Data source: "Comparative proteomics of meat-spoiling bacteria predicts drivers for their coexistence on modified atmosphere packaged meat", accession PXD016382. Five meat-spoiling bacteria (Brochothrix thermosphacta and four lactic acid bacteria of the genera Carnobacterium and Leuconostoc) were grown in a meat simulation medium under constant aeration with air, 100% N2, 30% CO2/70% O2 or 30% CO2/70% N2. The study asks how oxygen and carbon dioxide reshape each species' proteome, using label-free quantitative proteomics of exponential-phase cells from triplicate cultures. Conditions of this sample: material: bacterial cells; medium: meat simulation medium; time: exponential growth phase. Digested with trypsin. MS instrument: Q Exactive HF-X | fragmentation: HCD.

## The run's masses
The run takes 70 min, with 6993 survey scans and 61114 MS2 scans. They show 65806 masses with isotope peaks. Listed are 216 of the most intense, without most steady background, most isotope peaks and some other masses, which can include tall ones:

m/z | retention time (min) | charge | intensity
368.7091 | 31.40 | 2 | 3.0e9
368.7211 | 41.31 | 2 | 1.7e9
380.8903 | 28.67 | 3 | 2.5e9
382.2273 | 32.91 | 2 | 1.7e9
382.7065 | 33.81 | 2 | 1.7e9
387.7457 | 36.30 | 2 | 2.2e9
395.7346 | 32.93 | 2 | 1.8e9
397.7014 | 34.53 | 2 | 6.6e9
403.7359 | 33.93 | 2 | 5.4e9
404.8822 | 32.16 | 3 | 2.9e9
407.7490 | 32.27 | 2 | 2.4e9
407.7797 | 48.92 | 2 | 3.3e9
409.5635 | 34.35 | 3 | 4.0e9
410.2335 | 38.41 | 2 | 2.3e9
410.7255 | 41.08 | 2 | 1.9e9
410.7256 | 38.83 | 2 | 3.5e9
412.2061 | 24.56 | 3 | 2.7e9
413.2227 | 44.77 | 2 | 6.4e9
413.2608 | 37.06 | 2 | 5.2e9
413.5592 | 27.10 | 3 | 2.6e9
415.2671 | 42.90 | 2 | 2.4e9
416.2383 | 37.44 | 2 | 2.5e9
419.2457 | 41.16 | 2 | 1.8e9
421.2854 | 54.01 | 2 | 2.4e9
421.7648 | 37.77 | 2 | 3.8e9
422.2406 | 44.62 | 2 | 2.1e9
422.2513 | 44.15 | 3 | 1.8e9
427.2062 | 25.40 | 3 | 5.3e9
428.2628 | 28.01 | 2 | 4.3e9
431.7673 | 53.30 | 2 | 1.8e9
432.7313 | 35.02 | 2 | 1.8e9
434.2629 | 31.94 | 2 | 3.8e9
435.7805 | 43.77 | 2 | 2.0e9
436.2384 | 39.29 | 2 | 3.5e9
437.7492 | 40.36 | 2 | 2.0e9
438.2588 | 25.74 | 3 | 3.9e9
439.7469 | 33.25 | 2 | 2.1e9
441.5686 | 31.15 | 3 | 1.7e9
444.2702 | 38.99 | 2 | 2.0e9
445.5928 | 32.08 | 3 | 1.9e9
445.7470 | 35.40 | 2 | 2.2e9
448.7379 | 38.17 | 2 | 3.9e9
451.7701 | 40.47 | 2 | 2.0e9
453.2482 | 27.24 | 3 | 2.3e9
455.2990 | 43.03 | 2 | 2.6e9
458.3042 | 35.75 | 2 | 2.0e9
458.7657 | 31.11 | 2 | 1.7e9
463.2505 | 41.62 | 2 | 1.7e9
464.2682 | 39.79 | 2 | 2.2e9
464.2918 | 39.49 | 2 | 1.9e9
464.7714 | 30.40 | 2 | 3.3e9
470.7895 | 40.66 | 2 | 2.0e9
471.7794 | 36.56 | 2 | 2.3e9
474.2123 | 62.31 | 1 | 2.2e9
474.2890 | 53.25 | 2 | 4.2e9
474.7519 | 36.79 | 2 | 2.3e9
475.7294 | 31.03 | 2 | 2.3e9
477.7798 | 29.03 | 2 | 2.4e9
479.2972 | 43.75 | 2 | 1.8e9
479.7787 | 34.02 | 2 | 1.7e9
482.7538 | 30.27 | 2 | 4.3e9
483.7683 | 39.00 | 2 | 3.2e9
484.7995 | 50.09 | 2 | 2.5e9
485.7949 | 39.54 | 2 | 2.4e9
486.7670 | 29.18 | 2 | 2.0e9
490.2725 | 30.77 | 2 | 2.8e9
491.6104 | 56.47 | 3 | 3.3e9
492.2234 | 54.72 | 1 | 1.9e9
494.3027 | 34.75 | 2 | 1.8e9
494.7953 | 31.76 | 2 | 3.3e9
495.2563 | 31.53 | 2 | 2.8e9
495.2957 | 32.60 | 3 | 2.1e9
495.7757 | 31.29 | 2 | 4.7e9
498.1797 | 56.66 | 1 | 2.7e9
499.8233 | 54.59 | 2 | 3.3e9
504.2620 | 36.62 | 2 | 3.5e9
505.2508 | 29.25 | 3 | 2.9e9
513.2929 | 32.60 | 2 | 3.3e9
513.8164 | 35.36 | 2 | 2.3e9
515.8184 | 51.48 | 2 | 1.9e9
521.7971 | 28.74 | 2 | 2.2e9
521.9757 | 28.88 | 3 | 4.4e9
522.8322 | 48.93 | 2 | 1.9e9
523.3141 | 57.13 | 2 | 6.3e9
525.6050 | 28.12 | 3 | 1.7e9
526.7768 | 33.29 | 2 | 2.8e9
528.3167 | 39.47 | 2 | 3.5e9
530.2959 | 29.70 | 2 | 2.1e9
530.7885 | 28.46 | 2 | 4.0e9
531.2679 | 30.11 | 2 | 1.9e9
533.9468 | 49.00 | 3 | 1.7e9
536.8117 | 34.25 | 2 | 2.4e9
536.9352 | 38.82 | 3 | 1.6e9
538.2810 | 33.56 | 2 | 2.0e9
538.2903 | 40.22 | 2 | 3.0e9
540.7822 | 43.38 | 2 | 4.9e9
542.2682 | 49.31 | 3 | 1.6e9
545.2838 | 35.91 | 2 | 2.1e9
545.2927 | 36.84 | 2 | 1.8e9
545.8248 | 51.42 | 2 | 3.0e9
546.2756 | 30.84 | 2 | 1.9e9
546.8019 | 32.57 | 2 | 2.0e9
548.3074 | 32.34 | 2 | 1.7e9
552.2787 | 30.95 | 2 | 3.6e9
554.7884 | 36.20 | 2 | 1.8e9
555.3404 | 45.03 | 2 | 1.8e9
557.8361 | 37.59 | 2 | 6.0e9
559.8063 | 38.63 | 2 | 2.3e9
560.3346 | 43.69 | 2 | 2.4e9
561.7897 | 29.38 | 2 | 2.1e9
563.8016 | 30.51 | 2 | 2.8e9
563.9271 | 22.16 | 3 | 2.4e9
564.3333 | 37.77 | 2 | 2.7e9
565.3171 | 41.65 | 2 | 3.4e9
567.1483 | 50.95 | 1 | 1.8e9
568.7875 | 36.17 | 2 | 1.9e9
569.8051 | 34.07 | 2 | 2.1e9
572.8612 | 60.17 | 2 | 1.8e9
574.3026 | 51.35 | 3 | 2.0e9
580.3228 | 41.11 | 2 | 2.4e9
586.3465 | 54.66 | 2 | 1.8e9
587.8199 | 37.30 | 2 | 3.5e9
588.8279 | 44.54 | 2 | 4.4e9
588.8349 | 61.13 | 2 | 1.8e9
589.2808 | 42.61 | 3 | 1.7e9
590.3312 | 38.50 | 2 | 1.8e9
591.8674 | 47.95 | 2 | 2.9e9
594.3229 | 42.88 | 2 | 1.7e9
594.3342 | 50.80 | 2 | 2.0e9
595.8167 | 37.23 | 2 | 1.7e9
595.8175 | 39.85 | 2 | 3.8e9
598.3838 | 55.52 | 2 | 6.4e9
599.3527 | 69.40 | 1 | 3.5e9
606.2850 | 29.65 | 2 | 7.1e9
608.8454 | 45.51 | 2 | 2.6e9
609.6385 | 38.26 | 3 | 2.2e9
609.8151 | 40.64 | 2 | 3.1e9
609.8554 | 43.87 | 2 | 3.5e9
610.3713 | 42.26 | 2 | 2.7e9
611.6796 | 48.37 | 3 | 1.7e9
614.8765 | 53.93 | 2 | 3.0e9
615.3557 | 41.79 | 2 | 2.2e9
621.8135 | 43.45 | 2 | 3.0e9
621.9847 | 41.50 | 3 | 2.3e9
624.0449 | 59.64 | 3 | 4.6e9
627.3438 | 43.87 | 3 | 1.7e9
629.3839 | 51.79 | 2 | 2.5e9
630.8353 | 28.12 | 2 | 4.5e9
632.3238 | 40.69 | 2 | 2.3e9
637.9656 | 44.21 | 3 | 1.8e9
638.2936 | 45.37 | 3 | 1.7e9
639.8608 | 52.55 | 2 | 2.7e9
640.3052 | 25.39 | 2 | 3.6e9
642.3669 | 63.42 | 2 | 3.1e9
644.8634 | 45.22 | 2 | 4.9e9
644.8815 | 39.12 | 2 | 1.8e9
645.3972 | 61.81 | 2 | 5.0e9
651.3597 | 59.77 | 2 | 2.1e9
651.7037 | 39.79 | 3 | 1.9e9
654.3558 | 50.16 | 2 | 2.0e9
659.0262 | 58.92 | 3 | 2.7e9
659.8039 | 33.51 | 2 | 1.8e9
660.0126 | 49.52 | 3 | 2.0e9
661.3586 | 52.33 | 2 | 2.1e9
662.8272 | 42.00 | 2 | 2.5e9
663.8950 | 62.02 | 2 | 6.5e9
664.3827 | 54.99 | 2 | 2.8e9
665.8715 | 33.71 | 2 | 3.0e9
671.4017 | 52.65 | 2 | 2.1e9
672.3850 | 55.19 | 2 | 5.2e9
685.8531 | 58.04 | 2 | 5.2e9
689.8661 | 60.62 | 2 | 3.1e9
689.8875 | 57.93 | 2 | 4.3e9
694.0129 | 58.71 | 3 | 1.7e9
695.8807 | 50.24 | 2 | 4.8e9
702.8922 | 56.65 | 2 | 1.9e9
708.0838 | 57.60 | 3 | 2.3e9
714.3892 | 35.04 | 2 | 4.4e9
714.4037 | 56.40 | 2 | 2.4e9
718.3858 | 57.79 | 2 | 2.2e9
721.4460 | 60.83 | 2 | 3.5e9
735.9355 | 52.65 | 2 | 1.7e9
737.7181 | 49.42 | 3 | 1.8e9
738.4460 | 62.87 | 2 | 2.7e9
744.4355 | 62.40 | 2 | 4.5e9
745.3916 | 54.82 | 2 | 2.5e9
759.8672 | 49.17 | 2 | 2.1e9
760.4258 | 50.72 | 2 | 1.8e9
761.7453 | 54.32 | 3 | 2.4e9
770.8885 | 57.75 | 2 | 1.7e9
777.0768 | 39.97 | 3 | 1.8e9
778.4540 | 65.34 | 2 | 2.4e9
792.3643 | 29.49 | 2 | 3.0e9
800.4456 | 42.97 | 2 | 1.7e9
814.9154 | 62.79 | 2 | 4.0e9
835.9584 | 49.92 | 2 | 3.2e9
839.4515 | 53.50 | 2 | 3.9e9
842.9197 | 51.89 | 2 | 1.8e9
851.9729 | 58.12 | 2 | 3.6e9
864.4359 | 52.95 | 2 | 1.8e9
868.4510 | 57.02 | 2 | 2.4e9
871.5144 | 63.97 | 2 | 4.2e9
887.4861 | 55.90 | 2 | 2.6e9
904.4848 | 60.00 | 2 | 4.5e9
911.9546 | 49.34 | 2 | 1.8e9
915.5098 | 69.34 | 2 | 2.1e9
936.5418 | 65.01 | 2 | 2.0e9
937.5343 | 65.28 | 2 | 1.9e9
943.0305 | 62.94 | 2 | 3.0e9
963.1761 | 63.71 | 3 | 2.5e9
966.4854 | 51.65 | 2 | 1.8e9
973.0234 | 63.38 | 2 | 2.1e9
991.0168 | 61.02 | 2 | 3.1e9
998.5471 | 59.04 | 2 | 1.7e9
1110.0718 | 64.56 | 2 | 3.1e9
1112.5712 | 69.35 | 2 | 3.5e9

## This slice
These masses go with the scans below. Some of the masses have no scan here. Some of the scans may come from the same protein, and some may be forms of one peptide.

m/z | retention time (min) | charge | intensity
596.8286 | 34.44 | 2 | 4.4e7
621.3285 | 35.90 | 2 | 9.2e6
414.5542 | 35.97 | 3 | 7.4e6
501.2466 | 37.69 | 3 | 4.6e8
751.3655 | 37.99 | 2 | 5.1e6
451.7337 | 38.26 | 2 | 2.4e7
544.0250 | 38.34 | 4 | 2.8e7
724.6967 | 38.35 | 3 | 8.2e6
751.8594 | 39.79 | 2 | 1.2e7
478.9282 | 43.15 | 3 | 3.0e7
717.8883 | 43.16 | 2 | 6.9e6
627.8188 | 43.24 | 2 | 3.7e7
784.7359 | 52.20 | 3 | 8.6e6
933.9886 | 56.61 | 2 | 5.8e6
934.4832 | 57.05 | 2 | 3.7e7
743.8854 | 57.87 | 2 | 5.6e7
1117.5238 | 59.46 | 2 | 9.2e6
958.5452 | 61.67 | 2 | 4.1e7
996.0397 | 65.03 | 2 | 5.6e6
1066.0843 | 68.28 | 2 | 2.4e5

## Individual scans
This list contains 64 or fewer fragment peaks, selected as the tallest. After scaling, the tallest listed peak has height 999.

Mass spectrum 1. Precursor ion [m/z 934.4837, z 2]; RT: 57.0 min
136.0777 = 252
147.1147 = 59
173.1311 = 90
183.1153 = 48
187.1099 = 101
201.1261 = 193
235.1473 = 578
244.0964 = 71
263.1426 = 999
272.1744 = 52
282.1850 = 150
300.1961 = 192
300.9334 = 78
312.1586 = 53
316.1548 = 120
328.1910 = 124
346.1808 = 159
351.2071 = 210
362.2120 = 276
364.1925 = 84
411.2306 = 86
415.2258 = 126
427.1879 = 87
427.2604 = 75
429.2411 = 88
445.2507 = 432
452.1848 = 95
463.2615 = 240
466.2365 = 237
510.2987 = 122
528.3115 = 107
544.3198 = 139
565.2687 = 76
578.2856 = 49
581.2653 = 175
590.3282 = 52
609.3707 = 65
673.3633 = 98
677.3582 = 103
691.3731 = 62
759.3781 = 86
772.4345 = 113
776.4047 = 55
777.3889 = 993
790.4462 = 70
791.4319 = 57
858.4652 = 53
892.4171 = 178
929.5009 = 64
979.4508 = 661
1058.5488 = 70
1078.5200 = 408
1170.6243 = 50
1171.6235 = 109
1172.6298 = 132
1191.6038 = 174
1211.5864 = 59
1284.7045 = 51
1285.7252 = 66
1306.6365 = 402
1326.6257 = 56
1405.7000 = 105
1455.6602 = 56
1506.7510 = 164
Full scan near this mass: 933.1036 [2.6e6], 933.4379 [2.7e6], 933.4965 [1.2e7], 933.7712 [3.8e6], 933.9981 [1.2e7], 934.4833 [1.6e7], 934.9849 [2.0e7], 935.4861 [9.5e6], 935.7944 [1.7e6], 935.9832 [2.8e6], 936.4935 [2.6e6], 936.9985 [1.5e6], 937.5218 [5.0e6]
Fragment matches: 263.1426 -> b2; 777.3889 -> y7; 979.4508 -> y9; 235.1473 -> a2; 445.2507 -> b4-H2O; 1078.5200 -> y10; 1306.6365 -> y12; 362.2120 -> b3; 136.0777 -> imm. Y; 463.2615 -> b4; 466.2365 -> y4; 351.2071 -> y3; 201.1261 -> internal VT; 300.1961 -> internal VTV; 892.4171 -> y8; 581.2653 -> y5; 1191.6038 -> y11; 1506.7510 -> y14; 346.1808 -> internal YVT-H2O; 282.1850 -> internal VTV-H2O; 544.3198 -> b5-H2O; 415.2258 -> internal VTVD; 328.1910 -> internal VDL; 316.1548 -> internal TVD; 772.4345 -> b7-H2O; 1405.7000 -> y13; 677.3582 -> b6; 187.1099 -> internal VS; 173.1311 -> internal VT-CO; 429.2411 -> internal TVDL; 427.1879 -> internal DPVD; 759.3781 -> y7-H2O; 364.1925 -> internal YVT; 427.2604 -> internal VDLV; 790.4462 -> b7; 147.1147 -> y1; 312.1586 -> internal DPV; 1170.6243 -> b11-H2O; 183.1153 -> internal VT-H2O
Best hit: VYVTVDLVSDPVDN(deam)GFK, probability 0.98

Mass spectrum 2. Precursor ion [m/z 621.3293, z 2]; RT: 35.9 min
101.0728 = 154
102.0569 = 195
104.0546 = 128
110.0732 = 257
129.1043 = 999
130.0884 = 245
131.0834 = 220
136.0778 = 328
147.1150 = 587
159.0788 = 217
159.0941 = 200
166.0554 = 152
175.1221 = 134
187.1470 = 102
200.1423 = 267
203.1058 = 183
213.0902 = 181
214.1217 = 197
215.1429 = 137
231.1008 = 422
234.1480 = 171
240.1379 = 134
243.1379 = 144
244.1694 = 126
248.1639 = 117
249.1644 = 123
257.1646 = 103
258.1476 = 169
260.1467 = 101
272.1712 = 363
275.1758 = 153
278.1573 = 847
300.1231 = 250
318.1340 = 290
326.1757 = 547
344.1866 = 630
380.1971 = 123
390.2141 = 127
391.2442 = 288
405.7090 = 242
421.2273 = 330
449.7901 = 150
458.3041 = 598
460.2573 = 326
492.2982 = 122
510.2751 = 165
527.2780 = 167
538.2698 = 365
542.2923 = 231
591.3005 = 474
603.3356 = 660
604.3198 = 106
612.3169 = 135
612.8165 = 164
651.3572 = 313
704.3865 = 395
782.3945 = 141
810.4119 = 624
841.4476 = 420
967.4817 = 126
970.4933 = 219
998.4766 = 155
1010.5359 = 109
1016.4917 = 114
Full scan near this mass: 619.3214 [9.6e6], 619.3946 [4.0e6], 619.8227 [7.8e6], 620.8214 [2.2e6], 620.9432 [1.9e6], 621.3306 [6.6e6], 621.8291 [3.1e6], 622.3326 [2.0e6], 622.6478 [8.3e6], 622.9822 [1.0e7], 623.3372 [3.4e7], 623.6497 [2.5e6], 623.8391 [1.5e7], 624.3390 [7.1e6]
Fragment matches: 129.1043 -> y1-H2O; 344.1866 -> y6-NH3^2; 147.1150 -> y1; 591.3005 -> y5; 841.4476 -> y7; 704.3865 -> y6; 538.2698 -> b5; 421.2273 -> y7^2; 460.2573 -> y4; 651.3572 -> b6; 110.0732 -> imm. H; 130.0884 -> y1-NH3; 542.2923 -> y9^2; 131.0834 -> a2; 970.4933 -> y8; 159.0788 -> b2; 102.0569 -> imm. E; 258.1476 -> y2-NH3; 510.2751 -> a5; 612.8165 -> precursor-NH3^2; 101.0728 -> imm. Q; 275.1758 -> y2; 782.3945 -> b7; 612.3169 -> precursor-H2O^2; 104.0546 -> imm. M; 967.4817 -> b9; 244.1694 -> a3; 380.1971 -> internal LEH; 257.1646 -> y2-H2O
Best hit: SALEHIMGQQK, probability 0.99

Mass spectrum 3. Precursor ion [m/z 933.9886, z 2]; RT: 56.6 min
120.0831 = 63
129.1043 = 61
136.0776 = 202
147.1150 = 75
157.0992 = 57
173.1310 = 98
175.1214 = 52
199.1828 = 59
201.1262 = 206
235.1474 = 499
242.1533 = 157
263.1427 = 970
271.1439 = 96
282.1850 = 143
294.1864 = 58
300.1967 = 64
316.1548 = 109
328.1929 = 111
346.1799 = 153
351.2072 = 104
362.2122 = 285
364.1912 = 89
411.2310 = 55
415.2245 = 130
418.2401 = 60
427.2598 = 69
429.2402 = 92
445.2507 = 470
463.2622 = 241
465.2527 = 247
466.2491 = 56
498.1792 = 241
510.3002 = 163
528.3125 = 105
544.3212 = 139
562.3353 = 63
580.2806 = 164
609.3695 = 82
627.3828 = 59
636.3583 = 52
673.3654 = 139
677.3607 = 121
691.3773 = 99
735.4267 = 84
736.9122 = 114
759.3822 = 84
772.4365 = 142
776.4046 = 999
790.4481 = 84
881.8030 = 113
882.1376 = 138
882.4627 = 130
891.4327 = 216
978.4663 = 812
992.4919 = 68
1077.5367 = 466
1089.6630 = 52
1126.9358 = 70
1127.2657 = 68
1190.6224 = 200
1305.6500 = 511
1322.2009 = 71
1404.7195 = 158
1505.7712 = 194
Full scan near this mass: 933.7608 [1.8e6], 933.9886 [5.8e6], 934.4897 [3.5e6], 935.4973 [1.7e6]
Relative to scan 1, the neutral mass is about 0.99 Da lighter. Shared peaks include that scan's b2, b3, b4, b6, b7, y1 and y3. Moved by the same mass: scan 1's y4 to 465.2527, y5 to 580.2806, y7 to 776.4046, y8 to 891.4327, y9 to 978.4663.
Fragment matches: 776.4046 -> y7; 263.1427 -> b2; 978.4663 -> y9; 1305.6500 -> y12; 235.1474 -> a2; 445.2507 -> b4-H2O; 1077.5367 -> y10; 362.2122 -> b3; 465.2527 -> y4; 463.2622 -> b4; 891.4327 -> y8; 201.1262 -> internal VT; 136.0776 -> imm. Y; 1190.6224 -> y11; 1505.7712 -> y14; 580.2806 -> y5; 1404.7195 -> y13; 346.1799 -> internal YVT-H2O; 282.1850 -> internal VTV-H2O; 772.4365 -> b7-H2O; 544.3212 -> b5-H2O; 415.2245 -> internal VTVD; 677.3607 -> b6; 328.1929 -> internal VDL; 316.1548 -> internal TVD; 351.2072 -> y3; 173.1310 -> internal VT-CO; 429.2402 -> internal TVDL; 364.1912 -> internal YVT; 790.4481 -> b7; 759.3822 -> y7-NH3; 147.1150 -> y1; 427.2598 -> internal VDLV; 300.1967 -> internal VTV; 562.3353 -> b5; 120.0831 -> imm. F; 129.1043 -> y1-H2O; 294.1864 -> y2
Best hit: VYVTVDLVSDPVDNGFK, probability 0.99

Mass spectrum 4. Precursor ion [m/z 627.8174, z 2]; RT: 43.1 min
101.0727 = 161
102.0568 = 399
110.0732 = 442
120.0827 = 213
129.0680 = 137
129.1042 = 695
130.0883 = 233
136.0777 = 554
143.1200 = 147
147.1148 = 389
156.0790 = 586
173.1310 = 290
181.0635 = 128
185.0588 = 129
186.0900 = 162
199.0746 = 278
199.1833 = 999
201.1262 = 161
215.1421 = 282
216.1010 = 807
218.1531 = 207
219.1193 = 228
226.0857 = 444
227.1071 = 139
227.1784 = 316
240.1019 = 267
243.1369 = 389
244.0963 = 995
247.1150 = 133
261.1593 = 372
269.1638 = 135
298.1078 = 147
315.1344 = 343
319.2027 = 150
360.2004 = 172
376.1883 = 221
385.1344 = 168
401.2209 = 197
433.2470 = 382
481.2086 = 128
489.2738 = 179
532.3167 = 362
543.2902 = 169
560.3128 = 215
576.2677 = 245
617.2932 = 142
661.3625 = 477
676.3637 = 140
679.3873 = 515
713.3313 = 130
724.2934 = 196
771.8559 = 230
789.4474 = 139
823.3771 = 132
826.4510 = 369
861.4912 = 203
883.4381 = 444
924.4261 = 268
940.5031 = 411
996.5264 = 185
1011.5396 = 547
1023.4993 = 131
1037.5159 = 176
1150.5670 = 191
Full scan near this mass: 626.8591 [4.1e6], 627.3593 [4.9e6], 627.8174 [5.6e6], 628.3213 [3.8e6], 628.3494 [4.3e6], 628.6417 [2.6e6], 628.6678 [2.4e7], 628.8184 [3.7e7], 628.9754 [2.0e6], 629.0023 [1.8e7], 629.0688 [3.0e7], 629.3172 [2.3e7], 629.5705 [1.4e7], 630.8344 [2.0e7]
Fragment matches: 244.0963 -> b2; 216.1010 -> a2; 129.1042 -> y1-H2O; 1011.5396 -> y9; 679.3873 -> y6; 226.0857 -> b2-H2O; 940.5031 -> y8; 102.0568 -> imm. E; 147.1148 -> y1; 433.2470 -> y4; 826.4510 -> y7; 532.3167 -> y5; 315.1344 -> b3; 130.0883 -> y1-NH3; 120.0827 -> imm. F; 218.1531 -> y2; 201.1262 -> y2-NH3; 319.2027 -> y3; 298.1078 -> b3-NH3
Best hit: NEANFFVNTAK, probability 0.99
Further peaks fit a co-eluting peptide: LISC(cam)HLGNGASITAIDGGK [z=3] - 227.1784 -> b2; 261.1593 -> y3; 376.1883 -> y4; 489.2738 -> y5; 560.3128 -> y6; 661.3625 -> y7

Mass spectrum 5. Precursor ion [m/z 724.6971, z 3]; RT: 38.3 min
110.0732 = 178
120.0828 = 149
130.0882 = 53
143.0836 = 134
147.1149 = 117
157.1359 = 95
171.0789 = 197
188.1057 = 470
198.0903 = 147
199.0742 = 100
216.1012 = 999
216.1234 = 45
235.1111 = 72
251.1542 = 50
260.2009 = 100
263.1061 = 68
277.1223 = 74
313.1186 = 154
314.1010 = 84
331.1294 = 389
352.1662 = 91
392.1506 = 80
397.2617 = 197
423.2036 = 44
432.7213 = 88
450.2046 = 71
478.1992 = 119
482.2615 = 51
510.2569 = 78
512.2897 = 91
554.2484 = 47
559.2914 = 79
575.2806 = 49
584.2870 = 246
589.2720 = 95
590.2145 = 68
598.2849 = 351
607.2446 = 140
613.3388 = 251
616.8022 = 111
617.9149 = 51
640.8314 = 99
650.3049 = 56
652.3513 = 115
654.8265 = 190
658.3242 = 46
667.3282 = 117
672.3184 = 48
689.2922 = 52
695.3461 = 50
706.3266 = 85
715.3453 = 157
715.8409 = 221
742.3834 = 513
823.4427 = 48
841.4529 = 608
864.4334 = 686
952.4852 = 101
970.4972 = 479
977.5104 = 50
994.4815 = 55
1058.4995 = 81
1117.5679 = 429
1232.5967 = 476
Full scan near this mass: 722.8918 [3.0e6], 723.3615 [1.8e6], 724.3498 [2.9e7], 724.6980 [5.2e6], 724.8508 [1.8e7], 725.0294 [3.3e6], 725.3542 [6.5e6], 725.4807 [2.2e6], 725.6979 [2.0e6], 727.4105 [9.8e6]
Fragment matches: 864.4334 -> y8; 598.2849 -> b12^2; 654.8265 -> b13^2; 110.0732 -> imm. H; 120.0828 -> imm. F; 652.3513 -> y6; 157.1359 -> a2; 589.2720 -> b12-H2O^2; 432.7213 -> y8^2; 1058.4995 -> b11; 994.4815 -> y19^2; 977.5104 -> y9
Best hit: AINTGGRN(deam)GESHLPDGSFSVR, probability 0.25 or AIN(deam)TGGRNGESHLPDGSFSVR, probability 0.15 or anything else, probability 0.60
These differ only in where the modification sits.

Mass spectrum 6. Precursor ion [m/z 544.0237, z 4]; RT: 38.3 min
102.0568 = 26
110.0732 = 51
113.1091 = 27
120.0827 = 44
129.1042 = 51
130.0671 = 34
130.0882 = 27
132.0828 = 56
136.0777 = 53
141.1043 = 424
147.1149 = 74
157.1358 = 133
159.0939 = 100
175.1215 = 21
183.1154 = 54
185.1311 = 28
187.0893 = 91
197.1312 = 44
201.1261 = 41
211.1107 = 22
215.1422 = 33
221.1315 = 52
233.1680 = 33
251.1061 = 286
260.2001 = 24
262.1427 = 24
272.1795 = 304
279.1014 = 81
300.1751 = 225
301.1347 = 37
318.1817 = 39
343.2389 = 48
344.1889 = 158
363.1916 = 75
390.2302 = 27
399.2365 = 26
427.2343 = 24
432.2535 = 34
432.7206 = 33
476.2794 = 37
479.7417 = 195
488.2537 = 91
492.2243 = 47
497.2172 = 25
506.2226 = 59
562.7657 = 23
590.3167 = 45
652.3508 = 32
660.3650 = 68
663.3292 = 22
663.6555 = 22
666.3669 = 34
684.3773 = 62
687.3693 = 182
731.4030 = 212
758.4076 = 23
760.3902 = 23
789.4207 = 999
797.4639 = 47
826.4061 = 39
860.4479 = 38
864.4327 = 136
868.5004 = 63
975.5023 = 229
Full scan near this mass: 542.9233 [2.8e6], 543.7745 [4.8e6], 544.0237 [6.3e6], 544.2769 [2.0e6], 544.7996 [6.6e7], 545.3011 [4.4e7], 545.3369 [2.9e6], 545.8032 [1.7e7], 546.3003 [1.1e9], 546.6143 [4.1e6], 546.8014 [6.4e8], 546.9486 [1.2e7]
Fragment matches: 864.4327 -> y8; 157.1358 -> a2; 110.0732 -> imm. H; 120.0827 -> imm. F; 432.7206 -> y8^2; 652.3508 -> y6; 185.1311 -> b2; 102.0568 -> imm. E; 175.1215 -> y1
Best hit: AINTGGRN(deam)GESHLPDGSFSVR selected as M+1, probability 0.30 or AIN(deam)TGGRNGESHLPDGSFSVR selected as M+1, probability 0.05 or anything else, probability 0.65

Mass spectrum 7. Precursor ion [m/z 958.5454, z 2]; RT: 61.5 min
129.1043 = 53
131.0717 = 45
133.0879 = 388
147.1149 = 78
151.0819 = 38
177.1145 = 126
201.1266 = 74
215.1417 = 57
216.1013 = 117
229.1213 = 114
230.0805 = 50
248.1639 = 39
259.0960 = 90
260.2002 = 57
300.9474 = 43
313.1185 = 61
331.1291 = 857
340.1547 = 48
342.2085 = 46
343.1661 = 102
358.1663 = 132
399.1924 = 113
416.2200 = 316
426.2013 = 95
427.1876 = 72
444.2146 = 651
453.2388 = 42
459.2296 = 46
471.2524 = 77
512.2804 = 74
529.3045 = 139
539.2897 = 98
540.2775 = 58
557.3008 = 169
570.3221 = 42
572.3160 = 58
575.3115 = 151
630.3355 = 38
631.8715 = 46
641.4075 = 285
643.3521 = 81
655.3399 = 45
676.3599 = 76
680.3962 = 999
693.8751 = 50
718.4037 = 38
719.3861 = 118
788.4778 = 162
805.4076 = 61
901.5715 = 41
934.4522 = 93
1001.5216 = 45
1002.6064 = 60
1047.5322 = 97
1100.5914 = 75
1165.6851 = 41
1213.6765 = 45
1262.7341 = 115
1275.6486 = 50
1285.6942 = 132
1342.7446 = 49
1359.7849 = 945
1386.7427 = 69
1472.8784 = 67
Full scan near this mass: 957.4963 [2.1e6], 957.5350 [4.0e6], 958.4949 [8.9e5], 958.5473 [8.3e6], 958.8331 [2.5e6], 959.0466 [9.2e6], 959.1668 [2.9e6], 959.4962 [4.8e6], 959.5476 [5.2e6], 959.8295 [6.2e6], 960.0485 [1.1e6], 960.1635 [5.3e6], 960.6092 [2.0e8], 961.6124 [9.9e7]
Fragment matches: 680.3962 -> y12^2; 1359.7849 -> y12; 331.1291 -> b3; 444.2146 -> b4; 416.2200 -> a4; 641.4075 -> y6; 557.3008 -> b5; 788.4778 -> y7; 529.3045 -> a5; 719.3861 -> internal PPYTIF; 216.1013 -> b2; 1262.7341 -> y11; 229.1213 -> internal N(deam)I; 343.1661 -> internal NN(deam)I; 539.2897 -> b5-H2O; 426.2013 -> b4-H2O; 147.1149 -> y1; 201.1266 -> internal N(deam)I-CO; 427.1876 -> b4-NH3; 1472.8784 -> y13; 313.1185 -> b3-H2O; 1002.6064 -> y9; 540.2775 -> b5-NH3; 572.3160 -> internal PPYTI; 260.2002 -> y2; 215.1417 -> internal TI; 129.1043 -> y1-H2O; 230.0805 -> internal NN(deam); 631.8715 -> y11^2; 459.2296 -> internal PPYT; 342.2085 -> internal N(deam)IL; 901.5715 -> y8; 1165.6851 -> y10
Best hit: TNN(deam)ILPPYTIFPGQVLK, probability 0.75 or TN(deam)NILPPYTIFPGQVLK, probability 0.25
These differ only in where the modification sits.

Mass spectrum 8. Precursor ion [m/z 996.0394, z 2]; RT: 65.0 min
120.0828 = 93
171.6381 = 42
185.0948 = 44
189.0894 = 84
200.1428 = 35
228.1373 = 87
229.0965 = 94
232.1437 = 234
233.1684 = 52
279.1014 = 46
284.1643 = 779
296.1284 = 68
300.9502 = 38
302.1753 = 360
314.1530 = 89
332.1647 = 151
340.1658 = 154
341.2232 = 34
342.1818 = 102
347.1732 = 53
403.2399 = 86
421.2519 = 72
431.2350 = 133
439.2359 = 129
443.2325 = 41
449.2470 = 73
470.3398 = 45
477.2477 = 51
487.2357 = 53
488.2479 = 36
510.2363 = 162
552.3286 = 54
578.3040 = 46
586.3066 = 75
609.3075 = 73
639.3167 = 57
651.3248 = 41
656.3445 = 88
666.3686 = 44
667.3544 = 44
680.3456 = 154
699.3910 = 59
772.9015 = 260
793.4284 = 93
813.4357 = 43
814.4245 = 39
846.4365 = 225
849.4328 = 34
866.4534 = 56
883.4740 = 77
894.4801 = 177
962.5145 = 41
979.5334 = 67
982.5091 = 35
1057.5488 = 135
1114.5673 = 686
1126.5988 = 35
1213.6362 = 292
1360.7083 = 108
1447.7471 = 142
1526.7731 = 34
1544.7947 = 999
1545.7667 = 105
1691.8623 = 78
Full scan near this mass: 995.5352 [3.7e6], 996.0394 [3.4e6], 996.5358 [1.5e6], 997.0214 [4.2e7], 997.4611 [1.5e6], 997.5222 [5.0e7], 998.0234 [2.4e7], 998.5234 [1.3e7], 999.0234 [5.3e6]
Fragment matches: 342.1818 -> b3; 229.0965 -> b2; 120.0828 -> imm. F; 656.3445 -> b6; 883.4740 -> b8; 296.1284 -> y2; 979.5334 -> b9-NH3; 639.3167 -> b6-NH3; 866.4534 -> b8-NH3; 279.1014 -> y2-NH3; 443.2325 -> b4; 1126.5988 -> b10-NH3
Best hit: NNITNVNLIFPNQVLNY selected as M+1, probability 0.85 or anything else, probability 0.15

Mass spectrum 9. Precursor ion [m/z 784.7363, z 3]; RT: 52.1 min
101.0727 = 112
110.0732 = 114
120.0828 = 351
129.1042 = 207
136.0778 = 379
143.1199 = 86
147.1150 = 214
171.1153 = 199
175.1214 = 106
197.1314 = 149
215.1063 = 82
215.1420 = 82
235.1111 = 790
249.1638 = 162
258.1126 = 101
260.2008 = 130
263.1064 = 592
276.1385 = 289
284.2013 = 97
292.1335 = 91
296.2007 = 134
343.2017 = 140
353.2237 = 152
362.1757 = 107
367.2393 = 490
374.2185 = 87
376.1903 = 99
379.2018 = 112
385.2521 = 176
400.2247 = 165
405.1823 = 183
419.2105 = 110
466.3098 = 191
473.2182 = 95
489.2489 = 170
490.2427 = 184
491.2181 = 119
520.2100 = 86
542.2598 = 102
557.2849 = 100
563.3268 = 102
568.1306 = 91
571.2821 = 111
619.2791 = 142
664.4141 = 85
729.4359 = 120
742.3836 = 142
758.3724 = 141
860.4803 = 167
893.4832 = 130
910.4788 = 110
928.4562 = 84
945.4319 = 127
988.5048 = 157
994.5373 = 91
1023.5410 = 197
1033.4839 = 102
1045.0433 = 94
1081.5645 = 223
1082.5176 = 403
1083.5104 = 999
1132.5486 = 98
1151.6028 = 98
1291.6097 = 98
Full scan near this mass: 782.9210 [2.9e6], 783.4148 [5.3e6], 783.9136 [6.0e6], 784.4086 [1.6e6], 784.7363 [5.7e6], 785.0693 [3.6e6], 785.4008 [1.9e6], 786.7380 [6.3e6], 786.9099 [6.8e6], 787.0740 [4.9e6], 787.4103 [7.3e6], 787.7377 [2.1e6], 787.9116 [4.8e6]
Fragment matches: 235.1111 -> a2; 263.1064 -> b2; 136.0778 -> imm. Y; 120.0828 -> imm. F; 1081.5645 -> y9; 147.1150 -> y1; 129.1042 -> y1-H2O; 489.2489 -> y8-NH3^2; 988.5048 -> y18^2; 260.2008 -> y2; 893.4832 -> y7; 491.2181 -> b4; 110.0732 -> imm. H; 101.0727 -> imm. Q; 376.1903 -> b3; 473.2182 -> b4-H2O; 1045.0433 -> y19^2; 994.5373 -> y8; 664.4141 -> y5
Best hit: DFIDVASHQGSISTNDYQIIK selected as M+1, probability 0.90

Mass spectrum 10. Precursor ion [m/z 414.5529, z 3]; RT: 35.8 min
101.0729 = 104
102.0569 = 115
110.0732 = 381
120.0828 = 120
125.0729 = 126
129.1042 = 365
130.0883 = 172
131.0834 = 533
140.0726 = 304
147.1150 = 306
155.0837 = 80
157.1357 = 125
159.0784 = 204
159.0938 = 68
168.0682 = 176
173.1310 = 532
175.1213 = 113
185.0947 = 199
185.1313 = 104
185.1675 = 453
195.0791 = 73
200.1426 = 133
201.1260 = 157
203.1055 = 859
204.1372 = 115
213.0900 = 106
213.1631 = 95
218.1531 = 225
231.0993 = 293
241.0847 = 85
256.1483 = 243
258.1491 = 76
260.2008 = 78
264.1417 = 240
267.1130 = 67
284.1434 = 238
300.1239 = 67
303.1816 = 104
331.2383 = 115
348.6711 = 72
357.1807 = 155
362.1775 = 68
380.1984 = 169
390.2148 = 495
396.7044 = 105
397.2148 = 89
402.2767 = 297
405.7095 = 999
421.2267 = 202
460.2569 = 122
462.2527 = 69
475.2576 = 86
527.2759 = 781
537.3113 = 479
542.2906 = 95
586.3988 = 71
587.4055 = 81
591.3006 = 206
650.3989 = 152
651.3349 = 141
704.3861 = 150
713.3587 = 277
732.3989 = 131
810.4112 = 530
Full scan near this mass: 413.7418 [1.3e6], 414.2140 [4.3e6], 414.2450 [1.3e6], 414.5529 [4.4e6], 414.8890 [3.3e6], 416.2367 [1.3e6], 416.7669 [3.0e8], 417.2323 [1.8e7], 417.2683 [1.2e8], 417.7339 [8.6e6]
Same neutral mass as scan 2, in a different charge state and at about the same time. Shared peaks include scan 2's b2, y1, y4, y5, y6, y7^2 and y9^2.
Fragment matches: 131.0834 -> a2; 110.0732 -> imm. H; 129.1042 -> y1-H2O; 147.1150 -> y1; 591.3006 -> y5; 159.0784 -> b2; 421.2267 -> y7^2; 130.0883 -> y1-NH3; 704.3861 -> y6; 460.2569 -> y4; 102.0569 -> imm. E; 101.0729 -> imm. Q; 542.2906 -> y9^2; 258.1491 -> y2-NH3
Best hit: SALEHIMGQQK, probability 0.95

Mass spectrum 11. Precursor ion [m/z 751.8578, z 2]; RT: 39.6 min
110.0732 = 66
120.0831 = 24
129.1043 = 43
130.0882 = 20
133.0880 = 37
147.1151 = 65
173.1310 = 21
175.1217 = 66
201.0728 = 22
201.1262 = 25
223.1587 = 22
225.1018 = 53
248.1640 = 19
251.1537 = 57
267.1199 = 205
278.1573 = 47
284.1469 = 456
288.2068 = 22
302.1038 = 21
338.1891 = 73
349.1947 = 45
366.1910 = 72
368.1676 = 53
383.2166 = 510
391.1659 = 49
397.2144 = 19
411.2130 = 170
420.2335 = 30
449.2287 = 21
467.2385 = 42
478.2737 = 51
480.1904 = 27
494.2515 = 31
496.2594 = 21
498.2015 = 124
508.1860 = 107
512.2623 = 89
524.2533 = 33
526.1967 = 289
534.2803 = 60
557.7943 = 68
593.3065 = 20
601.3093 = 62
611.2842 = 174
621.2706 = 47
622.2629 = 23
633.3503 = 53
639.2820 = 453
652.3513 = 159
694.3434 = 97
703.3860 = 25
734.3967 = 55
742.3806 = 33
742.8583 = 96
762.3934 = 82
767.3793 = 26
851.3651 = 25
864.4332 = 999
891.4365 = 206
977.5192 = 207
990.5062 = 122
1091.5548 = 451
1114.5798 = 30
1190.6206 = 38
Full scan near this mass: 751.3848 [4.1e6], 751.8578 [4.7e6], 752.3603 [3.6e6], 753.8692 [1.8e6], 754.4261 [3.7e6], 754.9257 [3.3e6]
Fragment matches: 864.4332 -> y8; 639.2820 -> b6; 526.1967 -> b5; 977.5192 -> y9; 611.2842 -> a6; 652.3513 -> y6; 498.2015 -> a5; 508.1860 -> b5-H2O; 694.3434 -> y13^2; 742.8583 -> precursor-H2O^2; 338.1891 -> internal SHL; 557.7943 -> y10^2; 175.1217 -> y1; 110.0732 -> imm. H; 601.3093 -> y11^2; 251.1537 -> internal HL; 225.1018 -> internal SH; 621.2706 -> b6-H2O; 1114.5798 -> y10; 767.3793 -> y7; 851.3651 -> b8; 120.0831 -> imm. F; 223.1587 -> internal HL-CO; 302.1038 -> b3
Best hit: N(deam)GESHLPDGSFSVR, probability 0.99

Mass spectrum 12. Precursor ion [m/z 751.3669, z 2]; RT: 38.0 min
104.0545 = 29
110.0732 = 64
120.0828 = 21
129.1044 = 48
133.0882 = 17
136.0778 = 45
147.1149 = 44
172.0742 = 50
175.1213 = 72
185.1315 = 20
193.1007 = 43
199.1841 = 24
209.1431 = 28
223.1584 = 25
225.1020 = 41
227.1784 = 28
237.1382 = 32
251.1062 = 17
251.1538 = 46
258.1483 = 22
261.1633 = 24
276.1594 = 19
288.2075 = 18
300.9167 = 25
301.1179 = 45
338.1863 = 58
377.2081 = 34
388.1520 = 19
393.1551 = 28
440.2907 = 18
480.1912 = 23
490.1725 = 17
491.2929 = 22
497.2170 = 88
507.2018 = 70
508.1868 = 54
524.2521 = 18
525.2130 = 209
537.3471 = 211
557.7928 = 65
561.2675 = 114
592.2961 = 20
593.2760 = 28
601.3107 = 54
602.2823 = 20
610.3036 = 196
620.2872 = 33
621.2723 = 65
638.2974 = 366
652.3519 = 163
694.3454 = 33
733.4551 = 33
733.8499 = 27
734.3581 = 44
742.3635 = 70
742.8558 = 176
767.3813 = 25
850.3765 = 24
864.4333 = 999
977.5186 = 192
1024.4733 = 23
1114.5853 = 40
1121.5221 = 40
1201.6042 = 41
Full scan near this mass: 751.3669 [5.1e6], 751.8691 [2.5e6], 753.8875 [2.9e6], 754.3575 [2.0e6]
Relative to scan 11, the neutral mass is about 0.98 Da lighter. Shared peaks include scan 11's y6, y7, y8, y9, y10, y10^2, y11^2 and y13^2. Moved by the same mass: that scan's b3 to 301.1179, b5 to 525.2130, b6 to 638.2974, b8 to 850.3765.
Fragment matches: 864.4333 -> y8; 638.2974 -> b6; 525.2130 -> b5; 610.3036 -> a6; 977.5186 -> y9; 742.8558 -> precursor-NH3^2; 652.3519 -> y6; 497.2170 -> a5; 175.1213 -> y1; 742.3635 -> precursor-H2O^2; 507.2018 -> b5-H2O; 621.2723 -> b6-NH3; 557.7928 -> y10^2; 110.0732 -> imm. H; 338.1863 -> internal SHL; 601.3107 -> y11^2; 508.1868 -> b5-NH3; 172.0742 -> b2; 251.1538 -> internal HL; 301.1179 -> b3; 1201.6042 -> y11; 225.1020 -> internal SH; 1114.5853 -> y10; 694.3454 -> y13^2; 620.2872 -> b6-H2O; 223.1584 -> internal HL-CO; 767.3813 -> y7; 850.3765 -> b8; 120.0828 -> imm. F; 388.1520 -> b4
Best hit: NGESHLPDGSFSVR, probability 0.99

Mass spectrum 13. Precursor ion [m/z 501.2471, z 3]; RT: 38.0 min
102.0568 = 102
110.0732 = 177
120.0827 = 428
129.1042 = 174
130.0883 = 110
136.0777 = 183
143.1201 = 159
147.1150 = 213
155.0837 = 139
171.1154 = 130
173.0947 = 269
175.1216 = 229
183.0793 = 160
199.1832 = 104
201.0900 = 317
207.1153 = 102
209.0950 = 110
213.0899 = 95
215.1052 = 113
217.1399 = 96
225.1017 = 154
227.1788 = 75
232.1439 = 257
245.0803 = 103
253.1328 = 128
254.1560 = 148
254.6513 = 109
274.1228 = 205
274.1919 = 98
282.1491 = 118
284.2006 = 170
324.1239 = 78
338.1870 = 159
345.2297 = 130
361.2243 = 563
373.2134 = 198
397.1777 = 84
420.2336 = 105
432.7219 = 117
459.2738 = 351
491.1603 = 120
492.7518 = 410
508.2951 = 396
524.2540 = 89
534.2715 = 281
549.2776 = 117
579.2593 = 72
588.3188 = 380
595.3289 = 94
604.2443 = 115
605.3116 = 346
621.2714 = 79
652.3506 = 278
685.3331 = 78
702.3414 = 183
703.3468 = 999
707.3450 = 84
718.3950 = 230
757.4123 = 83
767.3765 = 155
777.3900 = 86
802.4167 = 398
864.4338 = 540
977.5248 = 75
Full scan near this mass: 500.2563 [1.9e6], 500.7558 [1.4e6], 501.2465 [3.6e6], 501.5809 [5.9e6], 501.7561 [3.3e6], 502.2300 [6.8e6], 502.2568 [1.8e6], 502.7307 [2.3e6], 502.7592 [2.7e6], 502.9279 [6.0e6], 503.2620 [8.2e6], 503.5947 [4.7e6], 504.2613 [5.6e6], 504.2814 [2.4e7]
Same neutral mass as scan 12, in a different charge state and at about the same time. Recurring here: that scan's y1, y6, y7, y8 and y9.
Fragment matches: 361.2243 -> y3; 864.4338 -> y8; 120.0827 -> imm. F; 508.2951 -> y4; 652.3506 -> y6; 175.1216 -> y1; 110.0732 -> imm. H; 338.1870 -> internal SHL; 767.3765 -> y7; 432.7219 -> y8^2; 549.2776 -> y10-NH3^2; 254.6513 -> y4^2; 102.0568 -> imm. E; 274.1919 -> y2; 595.3289 -> y5; 621.2714 -> b6-NH3; 685.3331 -> y13-H2O^2; 977.5248 -> y9
Best hit: NGESHLPDGSFSVR, probability 0.99

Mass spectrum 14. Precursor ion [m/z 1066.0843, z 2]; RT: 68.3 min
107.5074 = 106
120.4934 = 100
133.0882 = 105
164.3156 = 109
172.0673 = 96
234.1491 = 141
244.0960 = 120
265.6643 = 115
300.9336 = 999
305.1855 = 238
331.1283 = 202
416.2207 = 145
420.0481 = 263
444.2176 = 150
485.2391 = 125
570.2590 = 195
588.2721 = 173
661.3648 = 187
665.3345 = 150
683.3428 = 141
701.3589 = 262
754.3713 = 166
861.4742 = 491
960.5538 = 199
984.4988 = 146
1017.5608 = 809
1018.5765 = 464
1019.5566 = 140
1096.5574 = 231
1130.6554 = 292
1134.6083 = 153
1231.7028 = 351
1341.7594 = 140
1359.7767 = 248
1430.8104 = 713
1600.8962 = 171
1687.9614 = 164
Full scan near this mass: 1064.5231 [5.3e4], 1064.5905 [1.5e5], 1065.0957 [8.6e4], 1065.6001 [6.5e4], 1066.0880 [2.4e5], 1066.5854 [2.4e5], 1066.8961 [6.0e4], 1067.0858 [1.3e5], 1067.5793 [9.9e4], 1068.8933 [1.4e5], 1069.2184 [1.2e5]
Fragment matches: 1017.5608 -> y10; 1430.8104 -> y14; 861.4742 -> y8; 1231.7028 -> y12; 1130.6554 -> y11; 701.3589 -> b8; 1359.7767 -> y13; 305.1855 -> y3; 1096.5574 -> b12-H2O; 331.1283 -> b4; 960.5538 -> y9; 570.2590 -> b7-H2O; 661.3648 -> y6; 588.2721 -> b7; 1600.8962 -> y16; 754.3713 -> b9-H2O; 1687.9614 -> y17; 444.2176 -> b5; 416.2207 -> a5; 683.3428 -> b8-H2O; 234.1491 -> y2; 1341.7594 -> y13-H2O; 244.0960 -> b3
Best hit: AGDSLSGIAQTIGVSINELASK, probability 0.99

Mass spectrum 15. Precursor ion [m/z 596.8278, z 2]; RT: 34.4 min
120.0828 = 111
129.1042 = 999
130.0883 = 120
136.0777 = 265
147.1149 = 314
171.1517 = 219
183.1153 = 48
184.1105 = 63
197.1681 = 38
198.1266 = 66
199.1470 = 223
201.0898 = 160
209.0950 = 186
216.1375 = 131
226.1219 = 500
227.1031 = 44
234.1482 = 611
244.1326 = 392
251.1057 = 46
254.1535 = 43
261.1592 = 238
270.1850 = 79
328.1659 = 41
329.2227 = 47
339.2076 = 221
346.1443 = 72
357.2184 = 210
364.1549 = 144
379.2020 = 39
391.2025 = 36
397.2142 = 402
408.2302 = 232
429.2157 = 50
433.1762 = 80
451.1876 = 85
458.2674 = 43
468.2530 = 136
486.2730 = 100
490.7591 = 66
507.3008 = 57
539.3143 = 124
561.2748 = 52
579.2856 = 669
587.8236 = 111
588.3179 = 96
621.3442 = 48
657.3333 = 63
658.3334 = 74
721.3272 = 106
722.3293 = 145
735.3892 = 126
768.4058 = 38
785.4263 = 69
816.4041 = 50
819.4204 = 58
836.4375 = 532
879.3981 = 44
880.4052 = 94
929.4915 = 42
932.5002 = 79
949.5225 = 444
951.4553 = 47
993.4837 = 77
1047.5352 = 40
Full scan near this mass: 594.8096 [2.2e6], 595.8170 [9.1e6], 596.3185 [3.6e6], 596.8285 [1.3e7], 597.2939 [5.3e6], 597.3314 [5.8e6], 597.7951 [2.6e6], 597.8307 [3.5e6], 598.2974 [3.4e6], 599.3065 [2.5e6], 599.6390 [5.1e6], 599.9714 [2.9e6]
Fragment matches: 129.1042 -> y1-H2O; 836.4375 -> y7; 226.1219 -> b2-H2O; 949.5225 -> y8; 244.1326 -> b2; 147.1149 -> y1; 261.1592 -> y2; 408.2302 -> y3; 339.2076 -> b3-H2O; 357.2184 -> b3; 216.1375 -> a2; 735.3892 -> y6; 539.3143 -> y9^2; 130.0883 -> y1-NH3; 120.0828 -> imm. F; 587.8236 -> precursor-H2O^2; 588.3179 -> precursor-NH3^2; 932.5002 -> b8; 785.4263 -> b7; 507.3008 -> y4; 429.2157 -> internal TNNV; 621.3442 -> y5; 329.2227 -> a3; 227.1031 -> b2-NH3; 458.2674 -> b4; 328.1659 -> internal NNV; 768.4058 -> b7-NH3; 391.2025 -> y3-NH3
Best hit: DKLTNNVFNK, probability 0.99

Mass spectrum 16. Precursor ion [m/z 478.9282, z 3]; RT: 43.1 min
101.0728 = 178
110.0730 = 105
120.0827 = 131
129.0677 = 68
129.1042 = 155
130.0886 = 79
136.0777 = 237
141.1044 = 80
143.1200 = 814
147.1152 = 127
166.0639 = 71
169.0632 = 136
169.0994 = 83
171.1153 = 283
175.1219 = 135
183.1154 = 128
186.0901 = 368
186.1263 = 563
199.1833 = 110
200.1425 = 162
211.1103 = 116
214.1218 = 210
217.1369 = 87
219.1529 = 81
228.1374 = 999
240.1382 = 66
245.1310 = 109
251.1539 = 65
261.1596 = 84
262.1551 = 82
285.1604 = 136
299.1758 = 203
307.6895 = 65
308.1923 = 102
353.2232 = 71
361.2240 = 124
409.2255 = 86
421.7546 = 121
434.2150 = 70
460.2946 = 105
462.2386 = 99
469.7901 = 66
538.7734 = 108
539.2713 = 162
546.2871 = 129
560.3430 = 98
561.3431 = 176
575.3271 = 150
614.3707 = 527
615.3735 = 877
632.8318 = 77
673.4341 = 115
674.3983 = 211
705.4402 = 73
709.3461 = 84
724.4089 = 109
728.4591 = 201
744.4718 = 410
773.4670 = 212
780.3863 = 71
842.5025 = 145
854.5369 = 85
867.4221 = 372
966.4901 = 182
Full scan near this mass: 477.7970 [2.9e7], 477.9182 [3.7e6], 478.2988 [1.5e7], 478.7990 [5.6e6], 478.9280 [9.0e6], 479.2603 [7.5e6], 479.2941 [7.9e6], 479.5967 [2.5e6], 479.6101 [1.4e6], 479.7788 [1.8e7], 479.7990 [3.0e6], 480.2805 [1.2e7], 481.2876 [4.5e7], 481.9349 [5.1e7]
Fragment matches: 228.1374 -> b3; 143.1200 -> a2; 867.4221 -> y7; 171.1153 -> b2; 136.0777 -> imm. Y; 299.1758 -> internal GLQ; 966.4901 -> y8; 101.0728 -> imm. Q; 539.2713 -> y9-NH3^2; 200.1425 -> a3; 175.1219 -> y1; 120.0827 -> imm. F; 546.2871 -> y4; 245.1310 -> y2-NH3; 538.7734 -> y9-H2O^2; 110.0730 -> imm. H; 409.2255 -> y3; 709.3461 -> y5; 262.1551 -> y2; 632.8318 -> y11^2; 780.3863 -> y6; 434.2150 -> y7^2
Best hit: AVGLQVSAYHFSR, probability 0.99
Further peaks fit a co-eluting peptide: GQVVLWEK [z=2] - 147.1152 -> y1; 186.0901 -> b2; 285.1604 -> b3; 462.2386 -> y3; 575.3271 -> y4; 674.3983 -> y5; 773.4670 -> y6

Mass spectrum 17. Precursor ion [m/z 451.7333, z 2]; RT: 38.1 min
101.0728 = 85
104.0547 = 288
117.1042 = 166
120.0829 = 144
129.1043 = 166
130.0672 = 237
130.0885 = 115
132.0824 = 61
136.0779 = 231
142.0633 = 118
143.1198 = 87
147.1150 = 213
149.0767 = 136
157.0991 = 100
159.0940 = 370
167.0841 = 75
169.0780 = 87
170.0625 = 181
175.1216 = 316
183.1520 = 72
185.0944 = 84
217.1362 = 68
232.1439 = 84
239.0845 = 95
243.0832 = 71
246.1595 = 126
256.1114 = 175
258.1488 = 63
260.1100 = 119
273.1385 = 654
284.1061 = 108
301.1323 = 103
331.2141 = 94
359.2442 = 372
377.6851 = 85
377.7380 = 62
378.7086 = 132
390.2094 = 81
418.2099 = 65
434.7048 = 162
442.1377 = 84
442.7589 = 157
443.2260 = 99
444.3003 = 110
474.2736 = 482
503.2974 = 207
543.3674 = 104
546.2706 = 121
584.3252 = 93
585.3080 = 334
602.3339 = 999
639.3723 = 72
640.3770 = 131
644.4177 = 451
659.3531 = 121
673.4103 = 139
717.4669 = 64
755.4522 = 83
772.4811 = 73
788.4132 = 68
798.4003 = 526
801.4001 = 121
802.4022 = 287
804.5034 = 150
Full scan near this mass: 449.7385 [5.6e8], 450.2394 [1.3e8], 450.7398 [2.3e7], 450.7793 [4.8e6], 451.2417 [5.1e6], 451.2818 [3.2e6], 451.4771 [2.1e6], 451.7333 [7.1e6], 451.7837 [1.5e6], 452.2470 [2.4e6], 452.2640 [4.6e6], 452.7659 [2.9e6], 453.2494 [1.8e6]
Fragment matches: 602.3339 -> y5; 273.1385 -> a2; 474.2736 -> y4; 359.2442 -> y3; 159.0940 -> imm. W; 585.3080 -> y5-NH3; 175.1216 -> y1; 246.1595 -> y2; 284.1061 -> b2-NH3; 301.1323 -> b2; 584.3252 -> y5-H2O; 101.0728 -> imm. Q; 788.4132 -> y6
Best hit: NWQDIAR, probability 0.99

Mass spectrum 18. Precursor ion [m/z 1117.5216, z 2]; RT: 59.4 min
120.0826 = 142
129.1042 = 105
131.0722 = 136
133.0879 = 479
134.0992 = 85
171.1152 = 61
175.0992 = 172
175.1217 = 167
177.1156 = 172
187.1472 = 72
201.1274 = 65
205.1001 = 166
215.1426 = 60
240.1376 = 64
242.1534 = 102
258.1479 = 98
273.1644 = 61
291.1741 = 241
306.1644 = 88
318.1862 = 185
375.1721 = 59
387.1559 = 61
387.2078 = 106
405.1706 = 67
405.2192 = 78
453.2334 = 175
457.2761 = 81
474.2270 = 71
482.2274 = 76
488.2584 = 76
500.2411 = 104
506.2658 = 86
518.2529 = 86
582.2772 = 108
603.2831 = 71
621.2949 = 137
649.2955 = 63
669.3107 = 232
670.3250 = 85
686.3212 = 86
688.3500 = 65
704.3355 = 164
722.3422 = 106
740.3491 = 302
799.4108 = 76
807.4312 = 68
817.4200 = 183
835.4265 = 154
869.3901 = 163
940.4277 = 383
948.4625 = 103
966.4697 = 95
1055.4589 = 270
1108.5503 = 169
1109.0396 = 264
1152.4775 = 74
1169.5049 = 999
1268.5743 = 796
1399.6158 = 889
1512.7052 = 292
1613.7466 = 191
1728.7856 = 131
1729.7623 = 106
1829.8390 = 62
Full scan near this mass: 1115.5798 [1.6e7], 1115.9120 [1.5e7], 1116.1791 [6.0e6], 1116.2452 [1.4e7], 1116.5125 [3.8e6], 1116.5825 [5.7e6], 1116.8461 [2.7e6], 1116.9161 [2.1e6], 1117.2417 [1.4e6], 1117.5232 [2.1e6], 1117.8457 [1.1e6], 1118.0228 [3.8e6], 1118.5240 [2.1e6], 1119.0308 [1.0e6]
Fragment matches: 1169.5049 -> y10; 1399.6158 -> y12; 1268.5743 -> y11; 940.4277 -> y8; 740.3491 -> y6; 1512.7052 -> y13; 1055.4589 -> y9; 669.3107 -> y5; 1613.7466 -> y14; 318.1862 -> b3; 817.4200 -> b8-H2O; 453.2334 -> y3; 175.1217 -> y1; 205.1001 -> b2; 704.3355 -> b7-H2O; 869.3901 -> y7; 835.4265 -> b8; 120.0826 -> imm. F; 621.2949 -> b6; 1728.7856 -> y15; 582.2772 -> y4; 722.3422 -> b7; 387.2078 -> b4-H2O; 948.4625 -> b9-H2O; 258.1479 -> internal GLS; 966.4697 -> b9; 306.1644 -> y2; 506.2658 -> b5; 405.2192 -> b4; 488.2584 -> b5-H2O; 1152.4775 -> y10-NH3; 187.1472 -> internal TL-CO; 603.2831 -> b6-H2O; 807.4312 -> a8; 201.1274 -> internal LS; 240.1376 -> internal GLS-H2O; 1829.8390 -> y16; 171.1152 -> internal GL; 387.1559 -> internal DAEA; 215.1426 -> internal TL
Best hit: FGLSTDTLMVNDAEASEFMR, probability 0.99

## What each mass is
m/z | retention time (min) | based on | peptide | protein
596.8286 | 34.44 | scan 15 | DKLTNNVFNK | Uncharacterized protein (A0A7Z8D1Q5)
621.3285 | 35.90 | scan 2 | SALEHIMGQQK | Organic hydroperoxide resistance protein (A0A2R7ZW27)
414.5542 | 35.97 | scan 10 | SALEHIMGQQK | Organic hydroperoxide resistance protein (A0A2R7ZW27)
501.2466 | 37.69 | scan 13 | NGESHLPDGSFSVR | Organic hydroperoxide resistance protein (A0A2R7ZW27)
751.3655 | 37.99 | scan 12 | NGESHLPDGSFSVR | Organic hydroperoxide resistance protein (A0A2R7ZW27)
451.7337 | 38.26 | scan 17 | NWQDIAR | Uncharacterized protein (A0A7Z8D1Q5)
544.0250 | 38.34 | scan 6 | AINTGGRN(deam)GESHLPDGSFSVR selected as M+1 (only a guess) | Organic hydroperoxide resistance protein (A0A2R7ZW27), if the peptide is right
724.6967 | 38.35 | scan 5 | AINTGGRN(deam)GESHLPDGSFSVR (only a guess) | Organic hydroperoxide resistance protein (A0A2R7ZW27), if the peptide is right
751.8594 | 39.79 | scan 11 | N(deam)GESHLPDGSFSVR | Organic hydroperoxide resistance protein (A0A2R7ZW27)
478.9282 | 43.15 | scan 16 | AVGLQVSAYHFSR | Uncharacterized protein (A0A7Z8D1Q5)
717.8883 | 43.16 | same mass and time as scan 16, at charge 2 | AVGLQVSAYHFSR | Uncharacterized protein (A0A7Z8D1Q5)
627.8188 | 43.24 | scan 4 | NEANFFVNTAK | Uncharacterized protein (A0A7Z8D1Q5)
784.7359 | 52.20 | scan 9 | DFIDVASHQGSISTNDYQIIK selected as M+1 | Uncharacterized protein (A0A7Z8D1Q5)
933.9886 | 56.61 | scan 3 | VYVTVDLVSDPVDNGFK | Organic hydroperoxide resistance protein (A0A2R7ZW27)
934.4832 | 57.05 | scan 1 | VYVTVDLVSDPVDN(deam)GFK | Organic hydroperoxide resistance protein (A0A2R7ZW27)
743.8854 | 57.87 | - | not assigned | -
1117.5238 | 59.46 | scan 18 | FGLSTDTLMVNDAEASEFMR | Uncharacterized protein (A0A7Z8D1Q5)
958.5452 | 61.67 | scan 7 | TNN(deam)ILPPYTIFPGQVLK (site uncertain) | Uncharacterized protein (A0A7Z8D1Q5)
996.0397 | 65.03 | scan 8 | NNITNVNLIFPNQVLNY selected as M+1 | Uncharacterized protein (A0A7Z8D1Q5)
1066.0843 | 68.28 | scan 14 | AGDSLSGIAQTIGVSINELASK | Uncharacterized protein (A0A7Z8D1Q5)

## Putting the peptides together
- Scans 1, 2, 3, 10, 11, 12 and 13: 3 peptides of Organic hydroperoxide resistance protein (CKN69_08825, A0A2R7ZW27). These scans cover residues 19-32, 62-72 and 79-95 of its 144 residues. Scans 5 and 6 may belong here too.
- Scans 4, 7, 8, 9, 14, 15, 16, 17 and 18: 9 peptides of Uncharacterized protein (CKN69_01015, A0A7Z8D1Q5). These scans cover residues 39-59, 90-102, 111-121, 123-152, 279-302 and 373-411 of its 411 residues.